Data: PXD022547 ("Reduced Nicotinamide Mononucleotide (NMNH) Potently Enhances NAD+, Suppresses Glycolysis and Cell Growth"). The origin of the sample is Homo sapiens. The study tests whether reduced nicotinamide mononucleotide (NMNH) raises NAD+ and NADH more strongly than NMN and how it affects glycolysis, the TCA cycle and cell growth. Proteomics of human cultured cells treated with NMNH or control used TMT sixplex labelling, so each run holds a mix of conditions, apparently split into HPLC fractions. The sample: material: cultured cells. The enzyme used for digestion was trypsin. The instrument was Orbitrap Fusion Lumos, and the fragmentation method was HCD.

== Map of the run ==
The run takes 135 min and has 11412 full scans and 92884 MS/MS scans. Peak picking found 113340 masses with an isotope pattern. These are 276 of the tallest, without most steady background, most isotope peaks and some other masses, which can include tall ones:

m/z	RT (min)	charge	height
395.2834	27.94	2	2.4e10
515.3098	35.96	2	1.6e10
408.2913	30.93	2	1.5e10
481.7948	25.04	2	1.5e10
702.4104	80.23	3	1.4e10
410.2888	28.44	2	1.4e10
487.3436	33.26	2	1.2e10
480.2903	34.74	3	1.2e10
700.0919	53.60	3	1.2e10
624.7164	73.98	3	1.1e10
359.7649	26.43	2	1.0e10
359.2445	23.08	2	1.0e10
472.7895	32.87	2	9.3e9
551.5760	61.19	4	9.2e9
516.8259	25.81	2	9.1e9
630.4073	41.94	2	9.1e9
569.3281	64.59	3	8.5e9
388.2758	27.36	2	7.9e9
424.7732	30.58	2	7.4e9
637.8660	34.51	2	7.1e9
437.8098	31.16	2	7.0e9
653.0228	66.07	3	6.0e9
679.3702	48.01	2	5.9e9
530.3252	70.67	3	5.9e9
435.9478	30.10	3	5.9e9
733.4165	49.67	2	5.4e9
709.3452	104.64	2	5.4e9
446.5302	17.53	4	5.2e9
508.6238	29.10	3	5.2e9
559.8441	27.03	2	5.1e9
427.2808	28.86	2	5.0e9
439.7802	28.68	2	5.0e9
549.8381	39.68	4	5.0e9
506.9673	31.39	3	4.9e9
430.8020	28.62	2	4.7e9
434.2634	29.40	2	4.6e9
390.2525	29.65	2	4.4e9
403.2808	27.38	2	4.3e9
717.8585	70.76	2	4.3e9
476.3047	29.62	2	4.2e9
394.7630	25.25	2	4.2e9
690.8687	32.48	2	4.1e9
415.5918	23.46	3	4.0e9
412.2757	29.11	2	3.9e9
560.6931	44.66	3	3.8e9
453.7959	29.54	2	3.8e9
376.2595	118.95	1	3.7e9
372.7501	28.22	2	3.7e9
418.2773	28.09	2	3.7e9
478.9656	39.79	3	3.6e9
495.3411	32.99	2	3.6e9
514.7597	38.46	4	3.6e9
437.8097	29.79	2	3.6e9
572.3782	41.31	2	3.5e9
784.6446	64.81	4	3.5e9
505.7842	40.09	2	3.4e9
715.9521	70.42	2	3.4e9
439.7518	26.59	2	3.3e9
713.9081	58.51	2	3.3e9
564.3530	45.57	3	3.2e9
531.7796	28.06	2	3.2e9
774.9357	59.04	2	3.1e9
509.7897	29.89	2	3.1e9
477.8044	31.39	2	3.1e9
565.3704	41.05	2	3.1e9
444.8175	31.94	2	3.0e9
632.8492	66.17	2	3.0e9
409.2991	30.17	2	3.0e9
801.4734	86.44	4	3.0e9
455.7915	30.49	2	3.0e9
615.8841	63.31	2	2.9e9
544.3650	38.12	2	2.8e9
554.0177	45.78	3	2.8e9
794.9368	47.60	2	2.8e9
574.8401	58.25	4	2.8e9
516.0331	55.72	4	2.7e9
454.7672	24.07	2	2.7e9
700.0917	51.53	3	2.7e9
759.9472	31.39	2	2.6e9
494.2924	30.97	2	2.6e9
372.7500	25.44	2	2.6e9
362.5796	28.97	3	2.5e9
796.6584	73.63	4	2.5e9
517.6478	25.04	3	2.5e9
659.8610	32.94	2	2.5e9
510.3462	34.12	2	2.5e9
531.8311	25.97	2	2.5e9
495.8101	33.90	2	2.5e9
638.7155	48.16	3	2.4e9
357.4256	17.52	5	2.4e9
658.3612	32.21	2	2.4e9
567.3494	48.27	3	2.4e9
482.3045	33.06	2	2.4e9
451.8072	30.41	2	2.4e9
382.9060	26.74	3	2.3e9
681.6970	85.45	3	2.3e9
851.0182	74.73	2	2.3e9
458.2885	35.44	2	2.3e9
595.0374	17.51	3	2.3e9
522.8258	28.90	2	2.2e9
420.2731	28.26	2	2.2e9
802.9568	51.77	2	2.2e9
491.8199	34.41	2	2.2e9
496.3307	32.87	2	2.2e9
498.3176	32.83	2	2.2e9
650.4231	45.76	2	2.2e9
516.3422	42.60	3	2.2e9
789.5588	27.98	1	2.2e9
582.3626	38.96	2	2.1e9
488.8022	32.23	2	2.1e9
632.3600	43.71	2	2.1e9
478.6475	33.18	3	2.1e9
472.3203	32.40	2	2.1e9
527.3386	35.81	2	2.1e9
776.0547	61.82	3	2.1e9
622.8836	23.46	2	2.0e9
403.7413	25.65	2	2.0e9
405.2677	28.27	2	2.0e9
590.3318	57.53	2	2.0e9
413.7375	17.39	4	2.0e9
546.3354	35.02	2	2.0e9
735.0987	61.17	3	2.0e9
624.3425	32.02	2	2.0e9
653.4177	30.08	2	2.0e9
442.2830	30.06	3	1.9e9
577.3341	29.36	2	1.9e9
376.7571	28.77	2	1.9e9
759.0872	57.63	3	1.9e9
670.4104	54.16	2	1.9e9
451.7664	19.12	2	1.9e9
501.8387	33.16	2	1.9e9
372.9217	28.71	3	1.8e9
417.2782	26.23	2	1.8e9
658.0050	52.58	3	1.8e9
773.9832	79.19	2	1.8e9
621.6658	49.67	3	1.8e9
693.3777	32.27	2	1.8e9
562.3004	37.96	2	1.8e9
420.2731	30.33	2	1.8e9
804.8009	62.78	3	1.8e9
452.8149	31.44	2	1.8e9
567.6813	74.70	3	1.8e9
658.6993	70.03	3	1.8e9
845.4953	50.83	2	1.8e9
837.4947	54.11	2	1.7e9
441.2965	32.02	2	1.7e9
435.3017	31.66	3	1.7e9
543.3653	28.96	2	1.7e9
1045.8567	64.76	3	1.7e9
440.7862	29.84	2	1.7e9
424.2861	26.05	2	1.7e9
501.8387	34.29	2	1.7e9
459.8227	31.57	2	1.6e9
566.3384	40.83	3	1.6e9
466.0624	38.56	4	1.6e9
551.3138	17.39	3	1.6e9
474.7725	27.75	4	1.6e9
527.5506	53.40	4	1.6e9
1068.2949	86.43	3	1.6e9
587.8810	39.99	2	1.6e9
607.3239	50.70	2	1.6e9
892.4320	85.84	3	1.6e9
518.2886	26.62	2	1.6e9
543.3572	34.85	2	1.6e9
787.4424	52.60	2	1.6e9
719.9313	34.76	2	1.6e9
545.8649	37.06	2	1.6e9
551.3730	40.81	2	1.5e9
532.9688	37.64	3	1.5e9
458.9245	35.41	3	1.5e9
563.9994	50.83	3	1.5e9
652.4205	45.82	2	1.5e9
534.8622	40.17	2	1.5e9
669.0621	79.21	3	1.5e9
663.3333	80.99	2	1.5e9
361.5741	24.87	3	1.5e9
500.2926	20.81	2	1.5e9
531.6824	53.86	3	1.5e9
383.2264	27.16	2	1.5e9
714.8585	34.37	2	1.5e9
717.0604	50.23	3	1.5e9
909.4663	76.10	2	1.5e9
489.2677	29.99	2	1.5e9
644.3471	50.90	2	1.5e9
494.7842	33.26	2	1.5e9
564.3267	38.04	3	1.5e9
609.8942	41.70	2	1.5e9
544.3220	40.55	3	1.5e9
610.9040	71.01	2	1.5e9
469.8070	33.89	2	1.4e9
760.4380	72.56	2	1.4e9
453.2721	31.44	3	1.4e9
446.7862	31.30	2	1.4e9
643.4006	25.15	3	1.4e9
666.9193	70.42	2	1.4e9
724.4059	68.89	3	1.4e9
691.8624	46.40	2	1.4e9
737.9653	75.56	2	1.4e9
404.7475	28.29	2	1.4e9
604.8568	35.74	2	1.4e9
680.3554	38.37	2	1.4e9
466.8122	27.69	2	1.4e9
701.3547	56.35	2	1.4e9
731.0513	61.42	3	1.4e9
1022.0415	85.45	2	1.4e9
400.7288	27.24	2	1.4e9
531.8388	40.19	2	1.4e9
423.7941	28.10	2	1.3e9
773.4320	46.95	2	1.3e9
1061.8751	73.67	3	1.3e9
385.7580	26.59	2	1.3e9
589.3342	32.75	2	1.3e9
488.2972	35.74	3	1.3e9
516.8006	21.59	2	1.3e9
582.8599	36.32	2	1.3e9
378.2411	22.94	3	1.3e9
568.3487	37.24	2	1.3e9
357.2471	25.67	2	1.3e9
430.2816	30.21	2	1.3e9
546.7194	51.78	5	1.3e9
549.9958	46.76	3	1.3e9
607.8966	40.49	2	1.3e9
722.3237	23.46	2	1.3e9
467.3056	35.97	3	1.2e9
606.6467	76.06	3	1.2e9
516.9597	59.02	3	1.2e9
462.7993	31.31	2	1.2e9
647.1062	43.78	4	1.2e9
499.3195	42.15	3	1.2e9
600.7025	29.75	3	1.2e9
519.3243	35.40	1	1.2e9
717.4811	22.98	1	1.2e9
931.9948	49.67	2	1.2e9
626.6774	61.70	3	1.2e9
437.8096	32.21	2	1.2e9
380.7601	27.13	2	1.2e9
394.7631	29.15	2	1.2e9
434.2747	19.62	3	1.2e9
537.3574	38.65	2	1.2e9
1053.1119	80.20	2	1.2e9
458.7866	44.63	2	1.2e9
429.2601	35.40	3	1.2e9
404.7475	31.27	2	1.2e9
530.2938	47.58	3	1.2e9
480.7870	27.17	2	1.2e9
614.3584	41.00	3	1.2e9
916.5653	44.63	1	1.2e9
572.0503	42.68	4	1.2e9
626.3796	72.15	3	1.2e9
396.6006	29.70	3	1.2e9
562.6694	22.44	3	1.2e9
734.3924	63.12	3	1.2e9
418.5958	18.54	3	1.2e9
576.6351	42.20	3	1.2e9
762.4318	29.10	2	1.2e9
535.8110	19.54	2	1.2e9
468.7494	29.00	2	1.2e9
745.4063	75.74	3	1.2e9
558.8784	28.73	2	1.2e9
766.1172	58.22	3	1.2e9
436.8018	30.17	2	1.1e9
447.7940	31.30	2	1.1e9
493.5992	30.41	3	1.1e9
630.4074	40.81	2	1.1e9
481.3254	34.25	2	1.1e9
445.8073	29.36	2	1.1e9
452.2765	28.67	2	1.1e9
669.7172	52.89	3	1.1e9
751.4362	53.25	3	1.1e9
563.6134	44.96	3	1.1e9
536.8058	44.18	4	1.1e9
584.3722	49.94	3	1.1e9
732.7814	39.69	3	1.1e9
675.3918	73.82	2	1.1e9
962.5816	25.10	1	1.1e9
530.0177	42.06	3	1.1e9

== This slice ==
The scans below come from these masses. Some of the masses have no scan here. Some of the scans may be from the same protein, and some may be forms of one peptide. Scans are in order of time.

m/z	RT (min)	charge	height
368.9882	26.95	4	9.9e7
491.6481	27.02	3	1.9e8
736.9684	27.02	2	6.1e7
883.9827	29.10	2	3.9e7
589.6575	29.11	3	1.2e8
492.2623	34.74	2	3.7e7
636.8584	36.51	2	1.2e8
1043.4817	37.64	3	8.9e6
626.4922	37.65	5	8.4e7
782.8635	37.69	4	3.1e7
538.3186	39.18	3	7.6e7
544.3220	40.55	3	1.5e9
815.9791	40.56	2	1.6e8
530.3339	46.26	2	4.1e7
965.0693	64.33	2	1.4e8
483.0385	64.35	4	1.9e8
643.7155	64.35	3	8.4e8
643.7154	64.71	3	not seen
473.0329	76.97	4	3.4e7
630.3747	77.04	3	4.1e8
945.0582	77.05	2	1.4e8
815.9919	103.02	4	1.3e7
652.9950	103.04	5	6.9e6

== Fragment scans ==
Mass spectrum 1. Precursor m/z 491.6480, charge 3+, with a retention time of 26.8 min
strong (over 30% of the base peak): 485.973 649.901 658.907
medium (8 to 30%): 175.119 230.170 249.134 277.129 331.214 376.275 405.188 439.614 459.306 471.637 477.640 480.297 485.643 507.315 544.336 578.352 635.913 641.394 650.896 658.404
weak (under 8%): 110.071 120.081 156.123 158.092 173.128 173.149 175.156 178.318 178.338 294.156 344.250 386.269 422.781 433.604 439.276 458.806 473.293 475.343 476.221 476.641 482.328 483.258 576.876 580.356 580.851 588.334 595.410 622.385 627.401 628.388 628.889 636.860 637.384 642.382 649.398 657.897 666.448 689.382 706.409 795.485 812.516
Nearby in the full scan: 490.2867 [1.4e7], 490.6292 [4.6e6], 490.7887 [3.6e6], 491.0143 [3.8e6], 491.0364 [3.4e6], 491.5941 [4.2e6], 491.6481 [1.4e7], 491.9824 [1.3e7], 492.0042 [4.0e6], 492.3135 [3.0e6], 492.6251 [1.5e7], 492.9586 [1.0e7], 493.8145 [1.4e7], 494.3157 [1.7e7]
Best match: (+229.16)-RLLAEK(+229.16)ER (80%)
Protein: Prelamin-A/C (LMNA, P02545), if the peptide is right
Ions assigned:
158.092,y1-NH3+
175.119,y1+
230.170,cleaved tag
331.214,y3++
386.269,b1+
482.328,b2-NH3+
485.643,p-H2O+++
485.973,p-NH3+++
544.336,y7++
576.876,b6-NH3++
595.410,b3-NH3+
641.394,b7-NH3++
649.901,b7++
666.448,b4-NH3+
795.485,b5-NH3+
812.516,b5+

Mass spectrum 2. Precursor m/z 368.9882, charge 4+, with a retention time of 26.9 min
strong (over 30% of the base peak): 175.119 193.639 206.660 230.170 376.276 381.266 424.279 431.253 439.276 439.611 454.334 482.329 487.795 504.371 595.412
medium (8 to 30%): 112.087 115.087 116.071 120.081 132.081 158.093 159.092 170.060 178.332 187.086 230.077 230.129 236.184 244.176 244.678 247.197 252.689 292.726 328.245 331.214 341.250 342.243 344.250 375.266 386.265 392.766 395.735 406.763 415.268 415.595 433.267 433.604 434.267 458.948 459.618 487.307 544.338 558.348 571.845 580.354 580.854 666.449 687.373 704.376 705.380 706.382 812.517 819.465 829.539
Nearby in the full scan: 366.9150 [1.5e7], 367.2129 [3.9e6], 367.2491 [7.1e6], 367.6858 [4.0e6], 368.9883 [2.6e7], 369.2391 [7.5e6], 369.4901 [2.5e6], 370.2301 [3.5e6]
Best match: (+229.16)-RLLAEK(+229.16)ER (99%)
Protein: Prelamin-A/C (LMNA, P02545)
Ions assigned:
112.087,Imm-R-NH3
158.093,y1-NH3+
175.119,y1+
193.639,b1++
230.170,cleaved tag
331.214,y3++
342.243,b4++
395.735,y4++
406.763,b5++
431.253,y5++
482.329,b2-NH3+
487.795,y6++
544.338,y7++
558.348,int AEK(+229.16)
595.412,b3-NH3+
666.449,b4-NH3+
812.517,b5+

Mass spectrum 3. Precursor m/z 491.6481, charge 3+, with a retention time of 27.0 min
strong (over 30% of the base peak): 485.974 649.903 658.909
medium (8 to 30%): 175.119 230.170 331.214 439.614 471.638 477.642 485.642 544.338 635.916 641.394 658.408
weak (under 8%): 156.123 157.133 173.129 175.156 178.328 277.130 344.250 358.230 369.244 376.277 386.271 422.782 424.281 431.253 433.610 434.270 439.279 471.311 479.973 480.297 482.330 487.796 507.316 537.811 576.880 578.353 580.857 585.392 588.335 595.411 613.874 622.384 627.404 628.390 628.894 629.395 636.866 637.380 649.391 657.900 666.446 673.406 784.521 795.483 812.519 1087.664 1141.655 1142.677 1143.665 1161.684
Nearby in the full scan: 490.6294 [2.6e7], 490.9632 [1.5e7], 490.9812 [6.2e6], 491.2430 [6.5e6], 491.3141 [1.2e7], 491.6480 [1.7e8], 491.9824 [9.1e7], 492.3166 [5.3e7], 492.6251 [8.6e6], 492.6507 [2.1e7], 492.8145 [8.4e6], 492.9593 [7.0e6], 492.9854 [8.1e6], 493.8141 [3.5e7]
Same neutral mass as scan 2, at another charge and at about the same time. The peaks in common include scan 2's b5+, y1+, y3++, y5++, y6++ and y7++.
Best match: (+229.16)-RLLAEK(+229.16)ER (99%)
Protein: Prelamin-A/C (LMNA, P02545)
Ions assigned:
175.119,y1+
230.170,cleaved tag
331.214,y3++
386.271,b1+
431.253,y5++
482.330,b2-NH3+
485.642,p-H2O+++
485.974,p-NH3+++
487.796,y6++
544.338,y7++
576.880,b6-NH3++
585.392,b6++
595.411,b3-NH3+
641.394,b7-NH3++
666.446,b4-NH3+
784.521,a5+
812.519,b5+
1087.664,y7+

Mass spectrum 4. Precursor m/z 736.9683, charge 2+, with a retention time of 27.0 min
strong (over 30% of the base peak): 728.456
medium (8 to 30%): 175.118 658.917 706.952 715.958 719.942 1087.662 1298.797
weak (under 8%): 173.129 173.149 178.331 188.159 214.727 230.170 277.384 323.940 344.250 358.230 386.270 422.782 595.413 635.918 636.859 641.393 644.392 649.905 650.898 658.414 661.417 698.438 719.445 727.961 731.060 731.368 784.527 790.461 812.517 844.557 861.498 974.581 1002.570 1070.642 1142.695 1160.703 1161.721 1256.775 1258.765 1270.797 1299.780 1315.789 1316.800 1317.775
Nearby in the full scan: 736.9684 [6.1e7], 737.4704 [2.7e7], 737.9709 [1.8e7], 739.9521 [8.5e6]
Same neutral mass as scan 3, in a different charge state and at about the same time. Shared peaks include that scan's b1+, b5+, y1+ and y7+.
Best match: (+229.16)-RLLAEK(+229.16)ER (99%)
Protein: Prelamin-A/C (LMNA, P02545)
Ions assigned:
175.118,y1+
230.170,cleaved tag
386.270,b1+
595.413,b3-NH3+
641.393,b7-NH3++
644.392,y3-NH3+
649.905,b7++
661.417,y3+
727.961,p-H2O++
728.456,p-NH3++
784.527,a5+
790.461,y4+
812.517,b5+
861.498,y5+
974.581,y6+
1070.642,y7-NH3+
1087.662,y7+

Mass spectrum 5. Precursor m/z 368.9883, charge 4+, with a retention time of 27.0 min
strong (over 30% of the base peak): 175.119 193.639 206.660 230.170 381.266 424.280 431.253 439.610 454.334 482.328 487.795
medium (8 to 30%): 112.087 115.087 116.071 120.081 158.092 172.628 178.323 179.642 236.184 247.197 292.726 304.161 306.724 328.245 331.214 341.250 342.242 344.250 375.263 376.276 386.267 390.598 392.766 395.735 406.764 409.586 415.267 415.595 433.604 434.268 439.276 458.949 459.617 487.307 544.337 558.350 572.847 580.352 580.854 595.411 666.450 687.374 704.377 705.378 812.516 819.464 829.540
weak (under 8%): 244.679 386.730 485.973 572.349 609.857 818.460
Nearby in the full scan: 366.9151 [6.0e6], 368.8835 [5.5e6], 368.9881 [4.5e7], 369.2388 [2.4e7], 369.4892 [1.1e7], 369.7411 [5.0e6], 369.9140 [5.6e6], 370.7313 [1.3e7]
The same precursor as scan 2 and at about the same time. Recurring here: that scan's b5+, b5++, y1+, y3++, y4++, y5++, y6++ and y7++.
Best match: (+229.16)-RLLAEK(+229.16)ER (99%)
Protein: Prelamin-A/C (LMNA, P02545)
Ions assigned:
112.087,Imm-R-NH3
158.092,y1-NH3+
175.119,y1+
193.639,b1++
230.170,cleaved tag
304.161,y2+
306.724,b3++
331.214,y3++
342.242,b4++
386.267,b1+
386.730,y4-H2O++
390.598,b6+++
395.735,y4++
406.764,b5++
431.253,y5++
482.328,b2-NH3+
487.307,int EK(+229.16)
487.795,y6++
544.337,y7++
595.411,b3-NH3+
666.450,b4-NH3+
812.516,b5+

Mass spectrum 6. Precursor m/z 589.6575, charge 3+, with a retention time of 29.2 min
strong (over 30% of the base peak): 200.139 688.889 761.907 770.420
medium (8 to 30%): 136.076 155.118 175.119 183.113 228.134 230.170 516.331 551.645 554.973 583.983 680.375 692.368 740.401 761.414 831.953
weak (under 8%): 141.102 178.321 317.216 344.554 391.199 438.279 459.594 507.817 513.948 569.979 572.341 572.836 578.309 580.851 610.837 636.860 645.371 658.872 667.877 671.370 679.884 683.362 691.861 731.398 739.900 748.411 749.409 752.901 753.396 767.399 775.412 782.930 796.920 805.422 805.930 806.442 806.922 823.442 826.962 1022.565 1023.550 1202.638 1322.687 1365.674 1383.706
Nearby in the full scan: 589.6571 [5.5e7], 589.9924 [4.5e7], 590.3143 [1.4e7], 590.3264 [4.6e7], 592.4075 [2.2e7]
Best match: NIYSEELRETK(+229.16)R (99%)
Protein: Prelamin-A/C (LMNA, P02545)
Ions assigned:
136.076,Imm-Y
175.119,y1+
200.139,a2+
228.134,b2+
230.170,cleaved tag
317.216,y3++
391.199,b3+
459.594,y9+++
507.817,y6-NH3++
513.948,y10+++
516.331,y6++
551.645,y11+++
572.341,y7-NH3++
580.851,y7++
583.983,p-NH3+++
636.860,y8-NH3++
645.371,y8++
679.884,y9-H2O++
680.375,y9-NH3++
688.889,y9++
761.414,y10-H2O++
761.907,y10-NH3++
770.420,y10++
796.920,b11++
826.962,y11++

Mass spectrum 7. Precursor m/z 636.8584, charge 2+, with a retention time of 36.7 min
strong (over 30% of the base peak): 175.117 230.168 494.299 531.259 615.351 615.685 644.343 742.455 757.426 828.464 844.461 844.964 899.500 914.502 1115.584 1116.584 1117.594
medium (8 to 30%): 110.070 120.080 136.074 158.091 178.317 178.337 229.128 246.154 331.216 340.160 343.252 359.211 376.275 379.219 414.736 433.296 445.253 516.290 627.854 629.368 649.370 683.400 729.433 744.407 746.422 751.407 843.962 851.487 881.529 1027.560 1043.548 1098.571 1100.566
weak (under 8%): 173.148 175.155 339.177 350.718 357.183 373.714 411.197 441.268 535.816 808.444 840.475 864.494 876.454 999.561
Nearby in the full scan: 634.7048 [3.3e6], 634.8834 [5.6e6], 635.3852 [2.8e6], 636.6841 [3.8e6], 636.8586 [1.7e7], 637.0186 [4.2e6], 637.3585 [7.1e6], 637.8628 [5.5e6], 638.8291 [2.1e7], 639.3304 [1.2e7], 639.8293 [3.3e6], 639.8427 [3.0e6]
Best match: (+229.16)-EGDLIAAQAR (99%)
Protein: Prelamin-A/C (LMNA, P02545)
Ions assigned:
158.091,y1-NH3+
175.117,y1+
229.128,y2-NH3+
230.168,cleaved tag
246.154,y2+
331.216,a1+
357.183,y3-NH3+
359.211,b1+
445.253,y4+
516.290,y5+
531.259,b3+
627.854,p-H2O++
629.368,y6+
644.343,b4+
729.433,a5+
742.455,y7+
757.426,b5+
828.464,b6+
899.500,b7+
914.502,y9+
999.561,a8+
1027.560,b8+

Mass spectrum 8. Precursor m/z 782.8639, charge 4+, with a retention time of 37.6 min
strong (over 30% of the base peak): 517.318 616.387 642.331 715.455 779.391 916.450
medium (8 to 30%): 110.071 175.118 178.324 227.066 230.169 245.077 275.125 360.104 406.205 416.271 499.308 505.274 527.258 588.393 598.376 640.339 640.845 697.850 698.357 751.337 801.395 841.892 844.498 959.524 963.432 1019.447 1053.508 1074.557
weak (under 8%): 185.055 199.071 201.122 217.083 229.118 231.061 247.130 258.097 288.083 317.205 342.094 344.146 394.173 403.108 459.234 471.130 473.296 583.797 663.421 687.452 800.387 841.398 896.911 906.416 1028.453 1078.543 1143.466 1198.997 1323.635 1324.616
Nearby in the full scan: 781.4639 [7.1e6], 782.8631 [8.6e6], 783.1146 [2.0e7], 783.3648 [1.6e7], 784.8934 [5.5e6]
Best match: (+229.16)-SVTVVEDDEDEDGDDLLHHHHVSGSR (99%)
Protein: a variant or close relative of Prelamin-A/C (LMNA, P02545)
Ions assigned:
110.071,Imm-H
175.118,y1+
201.122,int VT
217.083,int ED-CO
227.066,int ED-H2O
229.118,int VE
230.169,cleaved tag
231.061,int DD
245.077,int ED
247.130,int HH-CO
275.125,int HH
288.083,int DGD
317.205,b1+
342.094,int EDD-H2O
344.146,int VED
360.104,int EDD
403.108,int DGDD
406.205,y4+
416.271,b2+
499.308,b3-H2O+
505.274,y5+
517.318,b3+
527.258,y9++
583.797,y10++
588.393,a4+
598.376,b4-H2O+
616.387,b4+
640.339,y11++
640.845,y11++ iso1
642.331,y6+
697.850,y12++
698.357,y12++ iso1
715.455,b5+
779.391,y7+
841.398,y15++
844.498,b6+
896.911,y16-H2O++
916.450,y8+
959.524,b7+
963.432,y17++
1053.508,y9+
1074.557,b8+

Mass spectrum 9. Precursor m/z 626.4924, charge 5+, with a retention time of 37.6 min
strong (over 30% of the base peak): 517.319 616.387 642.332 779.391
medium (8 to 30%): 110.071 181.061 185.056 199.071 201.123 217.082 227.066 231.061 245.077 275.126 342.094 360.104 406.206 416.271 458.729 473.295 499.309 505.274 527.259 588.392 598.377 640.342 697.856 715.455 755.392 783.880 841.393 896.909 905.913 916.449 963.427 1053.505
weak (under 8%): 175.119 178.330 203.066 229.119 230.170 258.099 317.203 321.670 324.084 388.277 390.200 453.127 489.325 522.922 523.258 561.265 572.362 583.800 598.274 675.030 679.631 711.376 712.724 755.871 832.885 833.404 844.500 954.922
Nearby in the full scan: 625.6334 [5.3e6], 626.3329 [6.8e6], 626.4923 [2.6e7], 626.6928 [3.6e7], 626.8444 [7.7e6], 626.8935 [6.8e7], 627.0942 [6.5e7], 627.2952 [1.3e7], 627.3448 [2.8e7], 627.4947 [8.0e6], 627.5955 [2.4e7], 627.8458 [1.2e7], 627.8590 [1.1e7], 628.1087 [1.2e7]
Same neutral mass as scan 8, in a different charge state and at about the same time. Recurring here: that scan's y8+, y9+, y9++, y10++, y11++, y12++, y15++ and y17++.
Best match: (+229.16)-SVTVVEDDEDEDGDDLLHHHHVSGSR (99%)
Protein: a variant or close relative of Prelamin-A/C (LMNA, P02545)
Ions assigned:
110.071,Imm-H
175.119,y1+
201.123,int VT
203.066,int DD-CO
217.082,int ED-CO
227.066,int ED-H2O
229.119,int VE
230.170,cleaved tag
231.061,int DD
245.077,int ED
275.126,int HH
317.203,b1+
321.670,y6++
342.094,int EDD-H2O
360.104,int EDD
388.277,a2+
390.200,y7++
406.206,y4+
416.271,b2+
458.729,y8++
489.325,a3+
499.309,b3-H2O+
505.274,y5+
517.319,b3+
522.922,y14+++
523.258,y14+++ iso1
527.259,y9++
561.265,y15+++
583.800,y10++
588.392,a4+
598.377,b4-H2O+
616.387,b4+
640.342,y11++
642.332,y6+
697.856,y12++
715.455,b5+
779.391,y7+
783.880,y14++
832.885,y15-NH3++
841.393,y15++
844.500,b6+
896.909,y16-H2O++
905.913,y16++
916.449,y8+
954.922,y17-NH3++
963.427,y17++
1053.505,y9+

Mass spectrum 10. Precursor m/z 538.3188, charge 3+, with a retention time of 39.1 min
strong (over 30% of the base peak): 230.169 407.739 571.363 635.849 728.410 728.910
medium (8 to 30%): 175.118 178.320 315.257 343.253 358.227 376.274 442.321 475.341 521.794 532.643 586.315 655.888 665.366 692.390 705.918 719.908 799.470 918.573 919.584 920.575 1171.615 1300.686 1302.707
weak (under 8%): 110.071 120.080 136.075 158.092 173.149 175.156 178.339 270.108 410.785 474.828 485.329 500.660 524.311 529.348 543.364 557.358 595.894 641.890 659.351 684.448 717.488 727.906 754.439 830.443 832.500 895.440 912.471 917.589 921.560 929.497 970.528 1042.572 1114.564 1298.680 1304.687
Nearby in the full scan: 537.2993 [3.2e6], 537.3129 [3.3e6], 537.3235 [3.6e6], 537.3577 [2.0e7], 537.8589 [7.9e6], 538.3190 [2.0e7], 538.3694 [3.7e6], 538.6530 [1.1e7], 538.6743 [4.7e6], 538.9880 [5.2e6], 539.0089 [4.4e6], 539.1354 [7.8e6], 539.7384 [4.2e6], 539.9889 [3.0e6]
Best match: (+229.16)-LVEIDN(-17.03)GK(+229.16)QR (65%); or (+229.16)-LVEIDNGK(+229.16)Q(-17.03)R (5%)
Positional isomers that this scan does not fully resolve.
Protein: Prelamin-A/C (LMNA, P02545), if the peptide is right
Ions assigned (first sequence):
158.092,y1-NH3+
175.118,y1+
230.169,cleaved tag
315.257,a1+
343.253,b1+
407.739,y5++
442.321,b2+
521.794,y7++
532.643,p-NH3+++
543.364,a3+
571.363,b3+
586.315,y8++
635.849,y9++
655.888,b8++
684.448,b4+
799.470,b5+
912.471,y6-NH3+
929.497,y6+
1042.572,y7+
1171.615,y8+

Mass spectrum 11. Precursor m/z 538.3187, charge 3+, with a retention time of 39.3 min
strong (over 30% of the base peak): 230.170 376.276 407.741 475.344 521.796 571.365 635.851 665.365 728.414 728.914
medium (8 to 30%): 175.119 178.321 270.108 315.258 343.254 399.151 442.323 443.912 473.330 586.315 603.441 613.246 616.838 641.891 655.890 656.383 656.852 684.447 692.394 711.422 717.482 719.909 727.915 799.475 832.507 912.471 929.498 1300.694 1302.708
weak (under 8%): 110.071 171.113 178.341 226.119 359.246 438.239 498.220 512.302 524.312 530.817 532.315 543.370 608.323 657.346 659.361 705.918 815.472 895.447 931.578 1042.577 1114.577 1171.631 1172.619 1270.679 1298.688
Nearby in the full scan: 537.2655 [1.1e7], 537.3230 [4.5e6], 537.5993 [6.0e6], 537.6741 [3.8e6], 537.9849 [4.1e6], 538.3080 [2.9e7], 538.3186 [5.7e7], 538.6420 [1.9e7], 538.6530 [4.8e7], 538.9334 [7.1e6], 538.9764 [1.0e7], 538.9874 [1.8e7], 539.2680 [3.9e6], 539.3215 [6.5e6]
Best match: (+229.16)-LVEIDN(-17.03)GK(+229.16)QR (70%)
Protein: Prelamin-A/C (LMNA, P02545), if the peptide is right
Ions assigned:
175.119,y1+
230.170,cleaved tag
315.258,a1+
343.254,b1+
407.741,y5++
442.323,b2+
512.302,int N(-17.03)GK(+229.16)
521.796,y7++
532.315,p-H2O+++
543.370,a3+
571.365,b3+
586.315,y8++
635.851,y9++
655.890,b8++
684.447,b4+
799.475,b5+
912.471,y6-NH3+
929.498,y6+
1042.577,y7+
1171.631,y8+

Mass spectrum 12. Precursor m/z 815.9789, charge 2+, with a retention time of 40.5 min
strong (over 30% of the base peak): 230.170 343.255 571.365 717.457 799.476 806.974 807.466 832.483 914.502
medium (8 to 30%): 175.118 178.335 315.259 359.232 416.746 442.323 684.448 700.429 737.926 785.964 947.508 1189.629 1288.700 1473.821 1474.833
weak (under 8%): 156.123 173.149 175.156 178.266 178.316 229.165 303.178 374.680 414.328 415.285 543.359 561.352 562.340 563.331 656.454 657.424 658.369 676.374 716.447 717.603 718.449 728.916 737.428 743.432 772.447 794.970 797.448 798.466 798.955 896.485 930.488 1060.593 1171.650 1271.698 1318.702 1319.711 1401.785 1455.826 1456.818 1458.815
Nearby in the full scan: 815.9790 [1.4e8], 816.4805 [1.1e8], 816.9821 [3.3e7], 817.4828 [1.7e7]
Best match: (+229.16)-LVEIDN(+0.98)GK(+229.16)QR (99%)
Protein: Prelamin-A/C (LMNA, P02545)
Ions assigned:
175.118,y1+
230.170,cleaved tag
303.178,y2+
315.259,a1+
343.255,b1+
414.328,a2+
415.285,int GK(+229.16)
416.746,y5++
442.323,b2+
571.365,b3+
656.454,a4+
658.369,int N(+0.98)GK(+229.16)Q
684.448,b4+
700.429,y4-NH3+
717.457,y4+
728.916,b9++
799.476,b5+
806.974,p-H2O++
807.466,p-NH3++
832.483,y5+
896.485,b6-H2O+
914.502,b6+
930.488,y6-NH3+
947.508,y6+
1060.593,y7+
1189.629,y8+
1288.700,y9+

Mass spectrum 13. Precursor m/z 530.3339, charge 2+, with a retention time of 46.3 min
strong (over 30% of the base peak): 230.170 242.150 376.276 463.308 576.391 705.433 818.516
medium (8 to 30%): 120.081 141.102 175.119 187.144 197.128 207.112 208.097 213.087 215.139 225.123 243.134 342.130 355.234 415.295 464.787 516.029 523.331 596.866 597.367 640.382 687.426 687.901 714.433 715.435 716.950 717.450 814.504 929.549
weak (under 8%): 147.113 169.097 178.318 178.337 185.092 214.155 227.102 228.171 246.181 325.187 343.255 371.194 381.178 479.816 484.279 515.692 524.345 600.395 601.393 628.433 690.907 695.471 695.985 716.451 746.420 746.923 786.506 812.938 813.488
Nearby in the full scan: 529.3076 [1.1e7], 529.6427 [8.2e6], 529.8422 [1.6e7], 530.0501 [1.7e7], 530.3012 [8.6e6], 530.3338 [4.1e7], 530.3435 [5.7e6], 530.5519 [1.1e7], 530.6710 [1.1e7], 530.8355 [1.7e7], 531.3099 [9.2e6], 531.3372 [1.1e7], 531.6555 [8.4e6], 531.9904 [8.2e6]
Best match: LQLELSK(+229.16) (98%)
Protein: Prelamin-A/C (LMNA, P02545) (or a close relative)
Ions assigned:
214.155,a2+
215.139,int LE-CO
225.123,b2-NH3+
230.170,cleaved tag
242.150,b2+
243.134,int LE
355.234,b3+
371.194,int QLE
376.276,y1+
463.308,y2+
464.787,y6-H2O++
484.279,b4+
576.391,y3+
687.426,y4-H2O+
705.433,y4+
818.516,y5+
929.549,y6-NH3+

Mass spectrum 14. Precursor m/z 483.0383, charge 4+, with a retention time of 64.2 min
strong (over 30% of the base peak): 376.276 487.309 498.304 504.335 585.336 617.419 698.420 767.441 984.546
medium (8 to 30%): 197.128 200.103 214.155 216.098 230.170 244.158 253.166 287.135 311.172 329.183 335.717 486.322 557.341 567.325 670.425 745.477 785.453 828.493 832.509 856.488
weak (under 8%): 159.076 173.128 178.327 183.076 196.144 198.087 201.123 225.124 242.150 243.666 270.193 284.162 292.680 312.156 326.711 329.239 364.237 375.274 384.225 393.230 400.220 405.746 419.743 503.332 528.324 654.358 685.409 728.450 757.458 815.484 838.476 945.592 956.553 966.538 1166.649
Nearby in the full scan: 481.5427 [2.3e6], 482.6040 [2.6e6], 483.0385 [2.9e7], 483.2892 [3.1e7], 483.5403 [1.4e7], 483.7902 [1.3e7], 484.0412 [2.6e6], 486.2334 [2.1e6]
Best match: IRIDSLSAQLSQLQK(+229.16) (99%)
Protein: Prelamin-A/C (LMNA, P02545)
Ions assigned:
159.076,int SA
173.128,int SL-CO
198.087,int SQ-H2O
200.103,int AQ
201.123,int SL
214.155,int QL-CO
216.098,int SQ
230.170,cleaved tag
242.150,int QL
244.158,y2-NH3++
253.166,b2-NH3+
270.193,b2+
287.135,int SAQ
311.172,int QLS-H2O
329.183,int QLS
376.276,y1+
384.225,b7-H2O++
393.230,b7++
400.220,int LSAQ
419.743,b8-H2O++
486.322,y2-H2O+
487.309,y2-NH3+
498.304,b4+
504.335,y2+
528.324,y7-H2O++
557.341,a5+
567.325,b5-H2O+
585.336,b5+
617.419,y3+
670.425,a6+
698.420,b6+
728.450,y4-NH3+
745.477,y4+
757.458,a7+
767.441,b7-H2O+
785.453,b7+
815.484,y5-NH3+
828.493,a8+
832.509,y5+
838.476,b8-H2O+
856.488,b8+
945.592,y6+
956.553,a9+
966.538,b9-H2O+
984.546,b9+
1166.649,b11-H2O+

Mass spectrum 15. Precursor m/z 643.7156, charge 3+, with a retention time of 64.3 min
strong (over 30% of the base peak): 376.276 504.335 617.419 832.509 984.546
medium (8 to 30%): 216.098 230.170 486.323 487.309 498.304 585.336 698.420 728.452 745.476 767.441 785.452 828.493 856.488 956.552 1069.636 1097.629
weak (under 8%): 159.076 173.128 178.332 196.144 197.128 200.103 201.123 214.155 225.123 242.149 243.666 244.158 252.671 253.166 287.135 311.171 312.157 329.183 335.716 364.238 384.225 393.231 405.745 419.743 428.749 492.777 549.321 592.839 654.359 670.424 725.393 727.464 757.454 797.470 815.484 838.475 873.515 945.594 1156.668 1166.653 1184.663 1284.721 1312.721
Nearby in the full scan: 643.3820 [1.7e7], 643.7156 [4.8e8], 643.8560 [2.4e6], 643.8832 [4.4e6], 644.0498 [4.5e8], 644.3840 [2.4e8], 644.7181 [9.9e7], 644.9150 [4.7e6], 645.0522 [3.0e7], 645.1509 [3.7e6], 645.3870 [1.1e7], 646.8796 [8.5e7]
The same neutral mass as scan 14, at another charge and at about the same time. Recurring here: that scan's b8+, b9+, y1+, y2+, y3+, y4+, y5+ and y6+.
Best match: IRIDSLSAQLSQLQK(+229.16) (99%)
Protein: Prelamin-A/C (LMNA, P02545)
Ions assigned:
159.076,int SA
173.128,int SL-CO
200.103,int AQ
201.123,int SL
214.155,int QL-CO
216.098,int SQ
230.170,cleaved tag
242.149,int QL
244.158,y2-NH3++
252.671,y2++
253.166,b2-NH3+
287.135,int SAQ
311.171,int QLS-H2O
329.183,int QLS
376.276,y1+
384.225,b7-H2O++
393.231,b7++
419.743,b8-H2O++
428.749,b8++
486.323,y2-H2O+
487.309,y2-NH3+
492.777,b9++
498.304,b4+
504.335,y2+
549.321,b10++
585.336,b5+
592.839,b11++
617.419,y3+
670.424,a6+
698.420,b6+
727.464,y4-H2O+
728.452,y4-NH3+
745.476,y4+
757.454,a7+
767.441,b7-H2O+
785.452,b7+
815.484,y5-NH3+
828.493,a8+
832.509,y5+
838.475,b8-H2O+
856.488,b8+
945.594,y6+
956.552,a9+
984.546,b9+
1069.636,a10+
1097.629,b10+
1156.668,a11+
1166.653,b11-H2O+
1184.663,b11+
1284.721,a12+
1312.721,b12+

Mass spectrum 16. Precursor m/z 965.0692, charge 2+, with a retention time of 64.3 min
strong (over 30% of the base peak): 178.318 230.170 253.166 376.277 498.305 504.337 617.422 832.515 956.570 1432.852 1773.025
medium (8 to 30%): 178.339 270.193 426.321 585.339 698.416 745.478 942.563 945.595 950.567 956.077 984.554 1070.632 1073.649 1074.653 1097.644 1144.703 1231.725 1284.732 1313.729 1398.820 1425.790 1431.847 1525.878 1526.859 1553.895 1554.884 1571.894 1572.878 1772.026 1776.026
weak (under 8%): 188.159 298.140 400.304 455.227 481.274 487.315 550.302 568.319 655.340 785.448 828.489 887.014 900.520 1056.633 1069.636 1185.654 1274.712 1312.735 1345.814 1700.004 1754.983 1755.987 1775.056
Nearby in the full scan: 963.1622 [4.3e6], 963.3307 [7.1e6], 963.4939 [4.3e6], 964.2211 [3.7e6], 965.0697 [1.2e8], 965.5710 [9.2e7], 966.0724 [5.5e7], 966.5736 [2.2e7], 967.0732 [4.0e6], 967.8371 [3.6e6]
The same neutral mass as scan 14, at another charge and at about the same time. Recurring here: scan 14's b7+, b9+, y1+, y2+, y3+, y4+, y5+ and y6+.
Best match: IRIDSLSAQLSQLQK(+229.16) (99%)
Protein: Prelamin-A/C (LMNA, P02545)
Ions assigned:
230.170,cleaved tag
253.166,b2-NH3+
270.193,b2+
376.277,y1+
481.274,b4-NH3+
487.315,y2-NH3+
498.305,b4+
504.337,y2+
568.319,b5-NH3+
585.339,b5+
617.422,y3+
698.416,b6+
745.478,y4+
785.448,b7+
832.515,y5+
945.595,y6+
956.077,p-H2O++
956.570,p-NH3++
984.554,b9+
1056.633,y7-NH3+
1069.636,a10+
1070.632,a10+ iso1
1073.649,y7+
1074.653,y7+ iso1
1097.644,b10+
1144.703,y8+
1231.725,y9+
1284.732,a12+
1312.735,b12+
1425.790,b13+
1431.847,y11+
1432.852,y11+ iso1
1525.878,a14+
1553.895,b14+

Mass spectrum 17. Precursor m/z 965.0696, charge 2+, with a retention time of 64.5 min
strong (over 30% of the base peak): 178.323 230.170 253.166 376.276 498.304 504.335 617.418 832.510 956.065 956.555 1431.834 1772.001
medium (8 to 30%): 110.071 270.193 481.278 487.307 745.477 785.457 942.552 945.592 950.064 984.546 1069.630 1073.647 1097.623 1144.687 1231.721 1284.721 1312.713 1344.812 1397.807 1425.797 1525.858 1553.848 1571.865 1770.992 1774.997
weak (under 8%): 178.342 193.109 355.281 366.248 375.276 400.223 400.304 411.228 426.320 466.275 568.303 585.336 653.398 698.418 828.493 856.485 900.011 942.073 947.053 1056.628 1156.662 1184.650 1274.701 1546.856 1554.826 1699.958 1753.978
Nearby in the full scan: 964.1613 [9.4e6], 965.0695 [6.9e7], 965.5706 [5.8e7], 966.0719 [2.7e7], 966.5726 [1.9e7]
The same neutral mass as scan 15, in a different charge state and at about the same time. Recurring here: scan 15's b11+, b12+, y1+, y2+, y3+, y4+, y5+ and y6+.
Best match: IRIDSLSAQLSQLQK(+229.16) (99%)
Protein: Prelamin-A/C (LMNA, P02545)
Ions assigned:
230.170,cleaved tag
253.166,b2-NH3+
270.193,b2+
355.281,a3+
366.248,b3-NH3+
376.276,y1+
481.278,b4-NH3+
487.307,y2-NH3+
498.304,b4+
504.335,y2+
568.303,b5-NH3+
585.336,b5+
617.418,y3+
698.418,b6+
745.477,y4+
785.457,b7+
828.493,a8+
832.510,y5+
856.485,b8+
900.011,y14-NH3++
945.592,y6+
956.065,p-H2O++
956.555,p-NH3++
984.546,b9+
1056.628,y7-NH3+
1069.630,a10+
1073.647,y7+
1097.623,b10+
1144.687,y8+
1156.662,a11+
1184.650,b11+
1231.721,y9+
1284.721,a12+
1312.713,b12+
1344.812,y10+
1397.807,a13+
1425.797,b13+
1431.834,y11+
1546.856,y12+
1553.848,b14+

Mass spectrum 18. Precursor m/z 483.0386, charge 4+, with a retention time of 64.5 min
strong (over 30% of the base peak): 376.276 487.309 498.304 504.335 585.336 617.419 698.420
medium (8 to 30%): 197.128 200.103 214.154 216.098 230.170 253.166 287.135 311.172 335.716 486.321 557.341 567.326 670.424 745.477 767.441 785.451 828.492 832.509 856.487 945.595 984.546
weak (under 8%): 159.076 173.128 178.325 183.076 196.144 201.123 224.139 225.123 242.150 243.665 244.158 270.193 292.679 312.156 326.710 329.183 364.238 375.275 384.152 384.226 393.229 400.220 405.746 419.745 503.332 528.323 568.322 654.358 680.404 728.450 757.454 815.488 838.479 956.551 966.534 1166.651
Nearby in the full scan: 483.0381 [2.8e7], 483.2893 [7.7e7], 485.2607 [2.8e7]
Same neutral mass as scan 15, in a different charge state and at about the same time. Shared peaks include scan 15's b8+, b9+, y1+, y2+, y3+, y4+, y5+ and y6+.
Best match: IRIDSLSAQLSQLQK(+229.16) (99%)
Protein: Prelamin-A/C (LMNA, P02545)
Ions assigned:
159.076,int SA
173.128,int SL-CO
200.103,int AQ
201.123,int SL
214.154,int QL-CO
216.098,int SQ
230.170,cleaved tag
242.150,int QL
244.158,y2-NH3++
253.166,b2-NH3+
270.193,b2+
287.135,int SAQ
311.172,int QLS-H2O
329.183,int QLS
376.276,y1+
384.226,b7-H2O++
393.229,b7++
400.220,int LSAQ
419.745,b8-H2O++
486.321,y2-H2O+
487.309,y2-NH3+
498.304,b4+
504.335,y2+
528.323,y7-H2O++
557.341,a5+
567.326,b5-H2O+
585.336,b5+
617.419,y3+
670.424,a6+
680.404,b6-H2O+
698.420,b6+
728.450,y4-NH3+
745.477,y4+
757.454,a7+
767.441,b7-H2O+
785.451,b7+
815.488,y5-NH3+
828.492,a8+
832.509,y5+
838.479,b8-H2O+
856.487,b8+
945.595,y6+
956.551,a9+
966.534,b9-H2O+
984.546,b9+
1166.651,b11-H2O+

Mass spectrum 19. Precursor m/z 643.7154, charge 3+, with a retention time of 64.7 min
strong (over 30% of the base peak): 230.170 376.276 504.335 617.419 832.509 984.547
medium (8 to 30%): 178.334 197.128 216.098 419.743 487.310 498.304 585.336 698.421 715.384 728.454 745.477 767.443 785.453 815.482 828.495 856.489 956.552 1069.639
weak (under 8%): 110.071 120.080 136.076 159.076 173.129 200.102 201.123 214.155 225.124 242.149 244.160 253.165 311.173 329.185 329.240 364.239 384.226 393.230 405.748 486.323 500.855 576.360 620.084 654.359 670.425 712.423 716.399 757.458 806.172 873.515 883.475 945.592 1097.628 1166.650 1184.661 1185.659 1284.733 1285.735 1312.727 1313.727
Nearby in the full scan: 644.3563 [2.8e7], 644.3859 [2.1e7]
The same neutral mass as scan 14, at another charge. Shared peaks include scan 14's b8+, b9+, y1+, y2+, y3+, y4+, y5+ and y6+.
Best match: IRIDSLSAQLSQLQK(+229.16) (99%)
Protein: Prelamin-A/C (LMNA, P02545)
Ions assigned:
159.076,int SA
173.129,int SL-CO
200.102,int AQ
201.123,int SL
214.155,int QL-CO
216.098,int SQ
230.170,cleaved tag
242.149,int QL
244.160,y2-NH3++
253.165,b2-NH3+
311.173,int QLS-H2O
329.185,int QLS
376.276,y1+
384.226,b7-H2O++
393.230,b7++
419.743,b8-H2O++
486.323,y2-H2O+
487.310,y2-NH3+
498.304,b4+
504.335,y2+
585.336,b5+
617.419,y3+
670.425,a6+
698.421,b6+
728.454,y4-NH3+
745.477,y4+
757.458,a7+
767.443,b7-H2O+
785.453,b7+
815.482,y5-NH3+
828.495,a8+
832.509,y5+
856.489,b8+
945.592,y6+
956.552,a9+
984.547,b9+
1069.639,a10+
1097.628,b10+
1166.650,b11-H2O+
1184.661,b11+
1185.659,b11+ iso1
1284.733,a12+
1285.735,a12+ iso1
1312.727,b12+
1313.727,b12+ iso1

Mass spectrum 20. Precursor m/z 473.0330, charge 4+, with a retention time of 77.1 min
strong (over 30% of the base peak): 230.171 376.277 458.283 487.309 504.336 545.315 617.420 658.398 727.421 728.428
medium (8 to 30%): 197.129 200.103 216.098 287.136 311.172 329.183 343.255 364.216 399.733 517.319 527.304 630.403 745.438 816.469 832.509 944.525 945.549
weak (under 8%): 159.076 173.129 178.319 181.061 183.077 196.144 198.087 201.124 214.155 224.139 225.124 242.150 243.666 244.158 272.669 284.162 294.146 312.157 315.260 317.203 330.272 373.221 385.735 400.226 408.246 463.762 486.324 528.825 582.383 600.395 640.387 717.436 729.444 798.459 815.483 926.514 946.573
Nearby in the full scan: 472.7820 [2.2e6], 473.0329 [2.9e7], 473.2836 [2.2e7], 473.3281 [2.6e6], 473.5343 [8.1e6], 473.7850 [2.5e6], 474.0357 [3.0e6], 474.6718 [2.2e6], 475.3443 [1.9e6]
Relative to scan 16, this peptide measures about 40.02 Da lighter. The peaks in common include that scan's y1+, y2+, y3+ and y5+. Moved by the same mass: that scan's b4+ to 458.283 (b2+ here), b5+ to 545.315 (b3+ here), b6+ to 658.398 (b4+ here), b7+ to 745.438 (b5+ here), b9+ to 944.525 (b7+ here).
Best match: (+229.16)-IDSLSAQLSQLQK(+229.16) (99%)
Protein: Prelamin-A/C (LMNA, P02545)
Ions assigned:
159.076,int SA
173.129,int SL-CO
198.087,int SQ-H2O
200.103,int AQ
201.124,int SL
214.155,int QL-CO
216.098,int SQ
230.171,cleaved tag
242.150,int QL
244.158,y2-NH3++
287.136,int SAQ
311.172,int QLS-H2O
315.260,a1+
329.183,int QLS
343.255,b1+
376.277,y1+
408.246,y5-NH3++
458.283,b2+
486.324,y2-H2O+
487.309,y2-NH3+
504.336,y2+
517.319,a3+
527.304,b3-H2O+
545.315,b3+
600.395,y3-NH3+
617.420,y3+
630.403,a4+
640.387,b4-H2O+
658.398,b4+
717.436,a5+
727.421,b5-H2O+
745.438,b5+
798.459,b6-H2O+
815.483,y5-NH3+
816.469,b6+
832.509,y5+
926.514,b7-H2O+
944.525,b7+

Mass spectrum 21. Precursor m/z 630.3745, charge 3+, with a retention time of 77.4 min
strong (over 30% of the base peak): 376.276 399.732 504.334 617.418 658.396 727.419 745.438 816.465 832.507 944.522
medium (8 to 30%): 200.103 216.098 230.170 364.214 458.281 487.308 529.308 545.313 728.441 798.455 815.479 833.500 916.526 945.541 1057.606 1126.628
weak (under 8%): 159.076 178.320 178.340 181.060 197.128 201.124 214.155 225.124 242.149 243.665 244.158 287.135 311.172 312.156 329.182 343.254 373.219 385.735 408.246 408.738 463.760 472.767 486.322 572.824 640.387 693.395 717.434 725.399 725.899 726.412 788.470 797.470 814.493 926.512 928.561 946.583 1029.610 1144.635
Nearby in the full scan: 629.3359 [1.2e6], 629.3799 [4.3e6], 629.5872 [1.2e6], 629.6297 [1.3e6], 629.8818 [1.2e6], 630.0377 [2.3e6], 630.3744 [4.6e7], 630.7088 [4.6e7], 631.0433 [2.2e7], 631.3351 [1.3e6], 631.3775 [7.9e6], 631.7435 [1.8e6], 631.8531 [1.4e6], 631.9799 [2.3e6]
Same neutral mass as scan 20, at another charge and at about the same time. Shared peaks include that scan's b3+, b4+, b6+, b7+, y1+, y2+, y3+ and y5+.
Best match: (+229.16)-IDSLSAQLSQLQK(+229.16) (99%)
Protein: Prelamin-A/C (LMNA, P02545)
Ions assigned:
159.076,int SA
200.103,int AQ
201.124,int SL
214.155,int QL-CO
216.098,int SQ
230.170,cleaved tag
242.149,int QL
244.158,y2-NH3++
287.135,int SAQ
311.172,int QLS-H2O
329.182,int QLS
343.254,b1+
376.276,y1+
408.246,y5-NH3++
458.281,b2+
486.322,y2-H2O+
487.308,y2-NH3+
504.334,y2+
545.313,b3+
617.418,y3+
640.387,b4-H2O+
658.396,b4+
727.419,b5-H2O+
788.470,a6+
798.455,b6-H2O+
814.493,y5-H2O+
815.479,y5-NH3+
816.465,b6+
832.507,y5+
916.526,a7+
926.512,b7-H2O+
928.561,y6-NH3+
944.522,b7+
1029.610,a8+
1057.606,b8+
1126.628,b9-H2O+
1144.635,b9+

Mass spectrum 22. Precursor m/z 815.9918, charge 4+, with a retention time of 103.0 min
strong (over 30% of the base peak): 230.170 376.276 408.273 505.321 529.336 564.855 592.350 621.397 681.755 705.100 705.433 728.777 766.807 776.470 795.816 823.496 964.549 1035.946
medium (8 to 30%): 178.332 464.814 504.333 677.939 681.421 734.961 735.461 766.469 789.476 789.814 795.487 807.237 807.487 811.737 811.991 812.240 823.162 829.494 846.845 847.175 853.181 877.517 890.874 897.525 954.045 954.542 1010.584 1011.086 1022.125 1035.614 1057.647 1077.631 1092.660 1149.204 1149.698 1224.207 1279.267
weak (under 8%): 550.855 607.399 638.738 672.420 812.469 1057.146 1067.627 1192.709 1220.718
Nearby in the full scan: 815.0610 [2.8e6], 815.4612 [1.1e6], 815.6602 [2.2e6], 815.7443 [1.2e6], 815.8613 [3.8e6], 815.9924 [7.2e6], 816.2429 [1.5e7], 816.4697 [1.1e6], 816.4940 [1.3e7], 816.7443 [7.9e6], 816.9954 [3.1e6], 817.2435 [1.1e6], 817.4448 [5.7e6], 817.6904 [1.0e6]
Best match: (+229.16)-LK(+229.16)DLEALLNSK(+229.16)EAALSTALSEK(+229.16) (99%)
Protein: Prelamin-A/C (LMNA, P02545)
Ions assigned:
230.170,cleaved tag
376.276,y1+
408.273,b3++
464.814,b4++
505.321,y2+
529.336,b5++
564.855,b6++
592.350,y3+
621.397,b7++
672.420,int LNSK(+229.16)
677.939,b8++
681.421,b12+++
681.755,b12+++ iso1
705.100,b13+++
705.433,y4+
728.777,b14+++
734.961,b9++
735.461,b9++ iso1
766.469,b15+++
766.807,b15+++ iso1
776.470,y5+
795.487,b16+++
795.816,b16+++ iso1
811.737,p-NH3++++
811.991,p-NH3++++ iso1
812.240,p-NH3++++ iso2
877.517,y6+
954.045,y14++
954.542,y14++ iso1
964.549,y7+
1010.584,y15++
1011.086,y15++ iso1
1057.146,b13++
1077.631,y8+
1092.660,b14++
1149.204,b15++
1149.698,b15++ iso1

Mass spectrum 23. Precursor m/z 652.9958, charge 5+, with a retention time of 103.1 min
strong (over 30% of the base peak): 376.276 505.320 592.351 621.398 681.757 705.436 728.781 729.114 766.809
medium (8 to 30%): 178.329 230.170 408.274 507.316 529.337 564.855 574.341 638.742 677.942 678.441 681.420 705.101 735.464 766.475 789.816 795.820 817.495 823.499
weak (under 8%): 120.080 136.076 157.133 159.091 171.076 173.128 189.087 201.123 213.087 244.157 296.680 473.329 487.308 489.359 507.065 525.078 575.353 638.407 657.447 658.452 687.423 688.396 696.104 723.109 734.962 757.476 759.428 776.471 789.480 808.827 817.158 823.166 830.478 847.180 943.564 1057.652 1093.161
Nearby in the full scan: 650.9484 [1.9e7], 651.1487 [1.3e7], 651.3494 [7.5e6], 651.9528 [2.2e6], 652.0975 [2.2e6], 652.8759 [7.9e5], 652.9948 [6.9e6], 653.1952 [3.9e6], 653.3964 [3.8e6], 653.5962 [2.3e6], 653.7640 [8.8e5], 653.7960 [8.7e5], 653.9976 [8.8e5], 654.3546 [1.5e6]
Same neutral mass as scan 22, at another charge and at about the same time. Shared peaks include scan 22's b13+++, b14+++, b15+++, y1+, y2+, y3+, y4+ and y5+.
Best match: (+229.16)-LK(+229.16)DLEALLNSK(+229.16)EAALSTALSEK(+229.16) (99%)
Protein: Prelamin-A/C (LMNA, P02545)
Ions assigned:
171.076,int ST-H2O
173.128,int LS-CO
189.087,int ST
201.123,int LS
230.170,cleaved tag
244.157,y2-H2O++
296.680,y3++
376.276,y1+
408.274,b3++
487.308,y2-H2O+
505.320,y2+
529.337,b5++
564.855,b6++
574.341,y3-H2O+
592.351,y3+
621.398,b7++
638.407,b11+++
677.942,b8++
678.441,b8++ iso1
681.420,b12+++
681.757,b12+++ iso1
687.423,y4-H2O+
705.101,b13+++
705.436,y4+
728.781,b14+++
734.962,b9++
735.464,b9++ iso1
766.475,b15+++
776.471,y5+

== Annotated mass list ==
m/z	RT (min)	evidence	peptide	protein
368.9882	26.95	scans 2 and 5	(+229.16)-RLLAEK(+229.16)ER	LMNA
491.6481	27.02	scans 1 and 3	(+229.16)-RLLAEK(+229.16)ER	LMNA
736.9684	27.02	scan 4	(+229.16)-RLLAEK(+229.16)ER	LMNA
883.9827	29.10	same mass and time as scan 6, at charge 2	NIYSEELRETK(+229.16)R	LMNA
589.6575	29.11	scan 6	NIYSEELRETK(+229.16)R	LMNA
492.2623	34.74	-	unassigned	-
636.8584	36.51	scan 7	(+229.16)-EGDLIAAQAR	LMNA
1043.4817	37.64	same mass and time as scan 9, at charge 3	(+229.16)-SVTVVEDDEDEDGDDLLHHHHVSGSR	a variant or close relative of LMNA
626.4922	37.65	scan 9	(+229.16)-SVTVVEDDEDEDGDDLLHHHHVSGSR	a variant or close relative of LMNA
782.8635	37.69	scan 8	(+229.16)-SVTVVEDDEDEDGDDLLHHHHVSGSR	a variant or close relative of LMNA
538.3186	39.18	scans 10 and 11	(+229.16)-LVEIDN(-17.03)GK(+229.16)QR (uncertain)	LMNA, if the peptide is right
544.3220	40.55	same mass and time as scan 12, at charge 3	(+229.16)-LVEIDN(+0.98)GK(+229.16)QR	LMNA
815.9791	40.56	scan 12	(+229.16)-LVEIDN(+0.98)GK(+229.16)QR	LMNA
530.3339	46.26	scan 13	LQLELSK(+229.16)	LMNA (or a close relative)
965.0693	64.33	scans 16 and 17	IRIDSLSAQLSQLQK(+229.16)	LMNA
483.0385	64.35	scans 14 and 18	IRIDSLSAQLSQLQK(+229.16)	LMNA
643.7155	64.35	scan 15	IRIDSLSAQLSQLQK(+229.16)	LMNA
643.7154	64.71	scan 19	IRIDSLSAQLSQLQK(+229.16)	LMNA
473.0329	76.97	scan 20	(+229.16)-IDSLSAQLSQLQK(+229.16)	LMNA
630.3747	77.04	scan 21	(+229.16)-IDSLSAQLSQLQK(+229.16)	LMNA
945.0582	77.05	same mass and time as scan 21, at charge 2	(+229.16)-IDSLSAQLSQLQK(+229.16)	LMNA
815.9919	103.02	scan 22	(+229.16)-LK(+229.16)DLEALLNSK(+229.16)EAALSTALSEK(+229.16)	LMNA
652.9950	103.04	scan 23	(+229.16)-LK(+229.16)DLEALLNSK(+229.16)EAALSTALSEK(+229.16)	LMNA

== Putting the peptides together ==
- Scans 2, 3, 4, 5, 6, 7, 8, 9, 12, 13, 14, 15, 16, 17, 18, 19, 20, 21, 22 and 23: 9 peptides of Prelamin-A/C (LMNA, P02545) or of its close relatives. Scans 1, 10 and 11 may belong here too.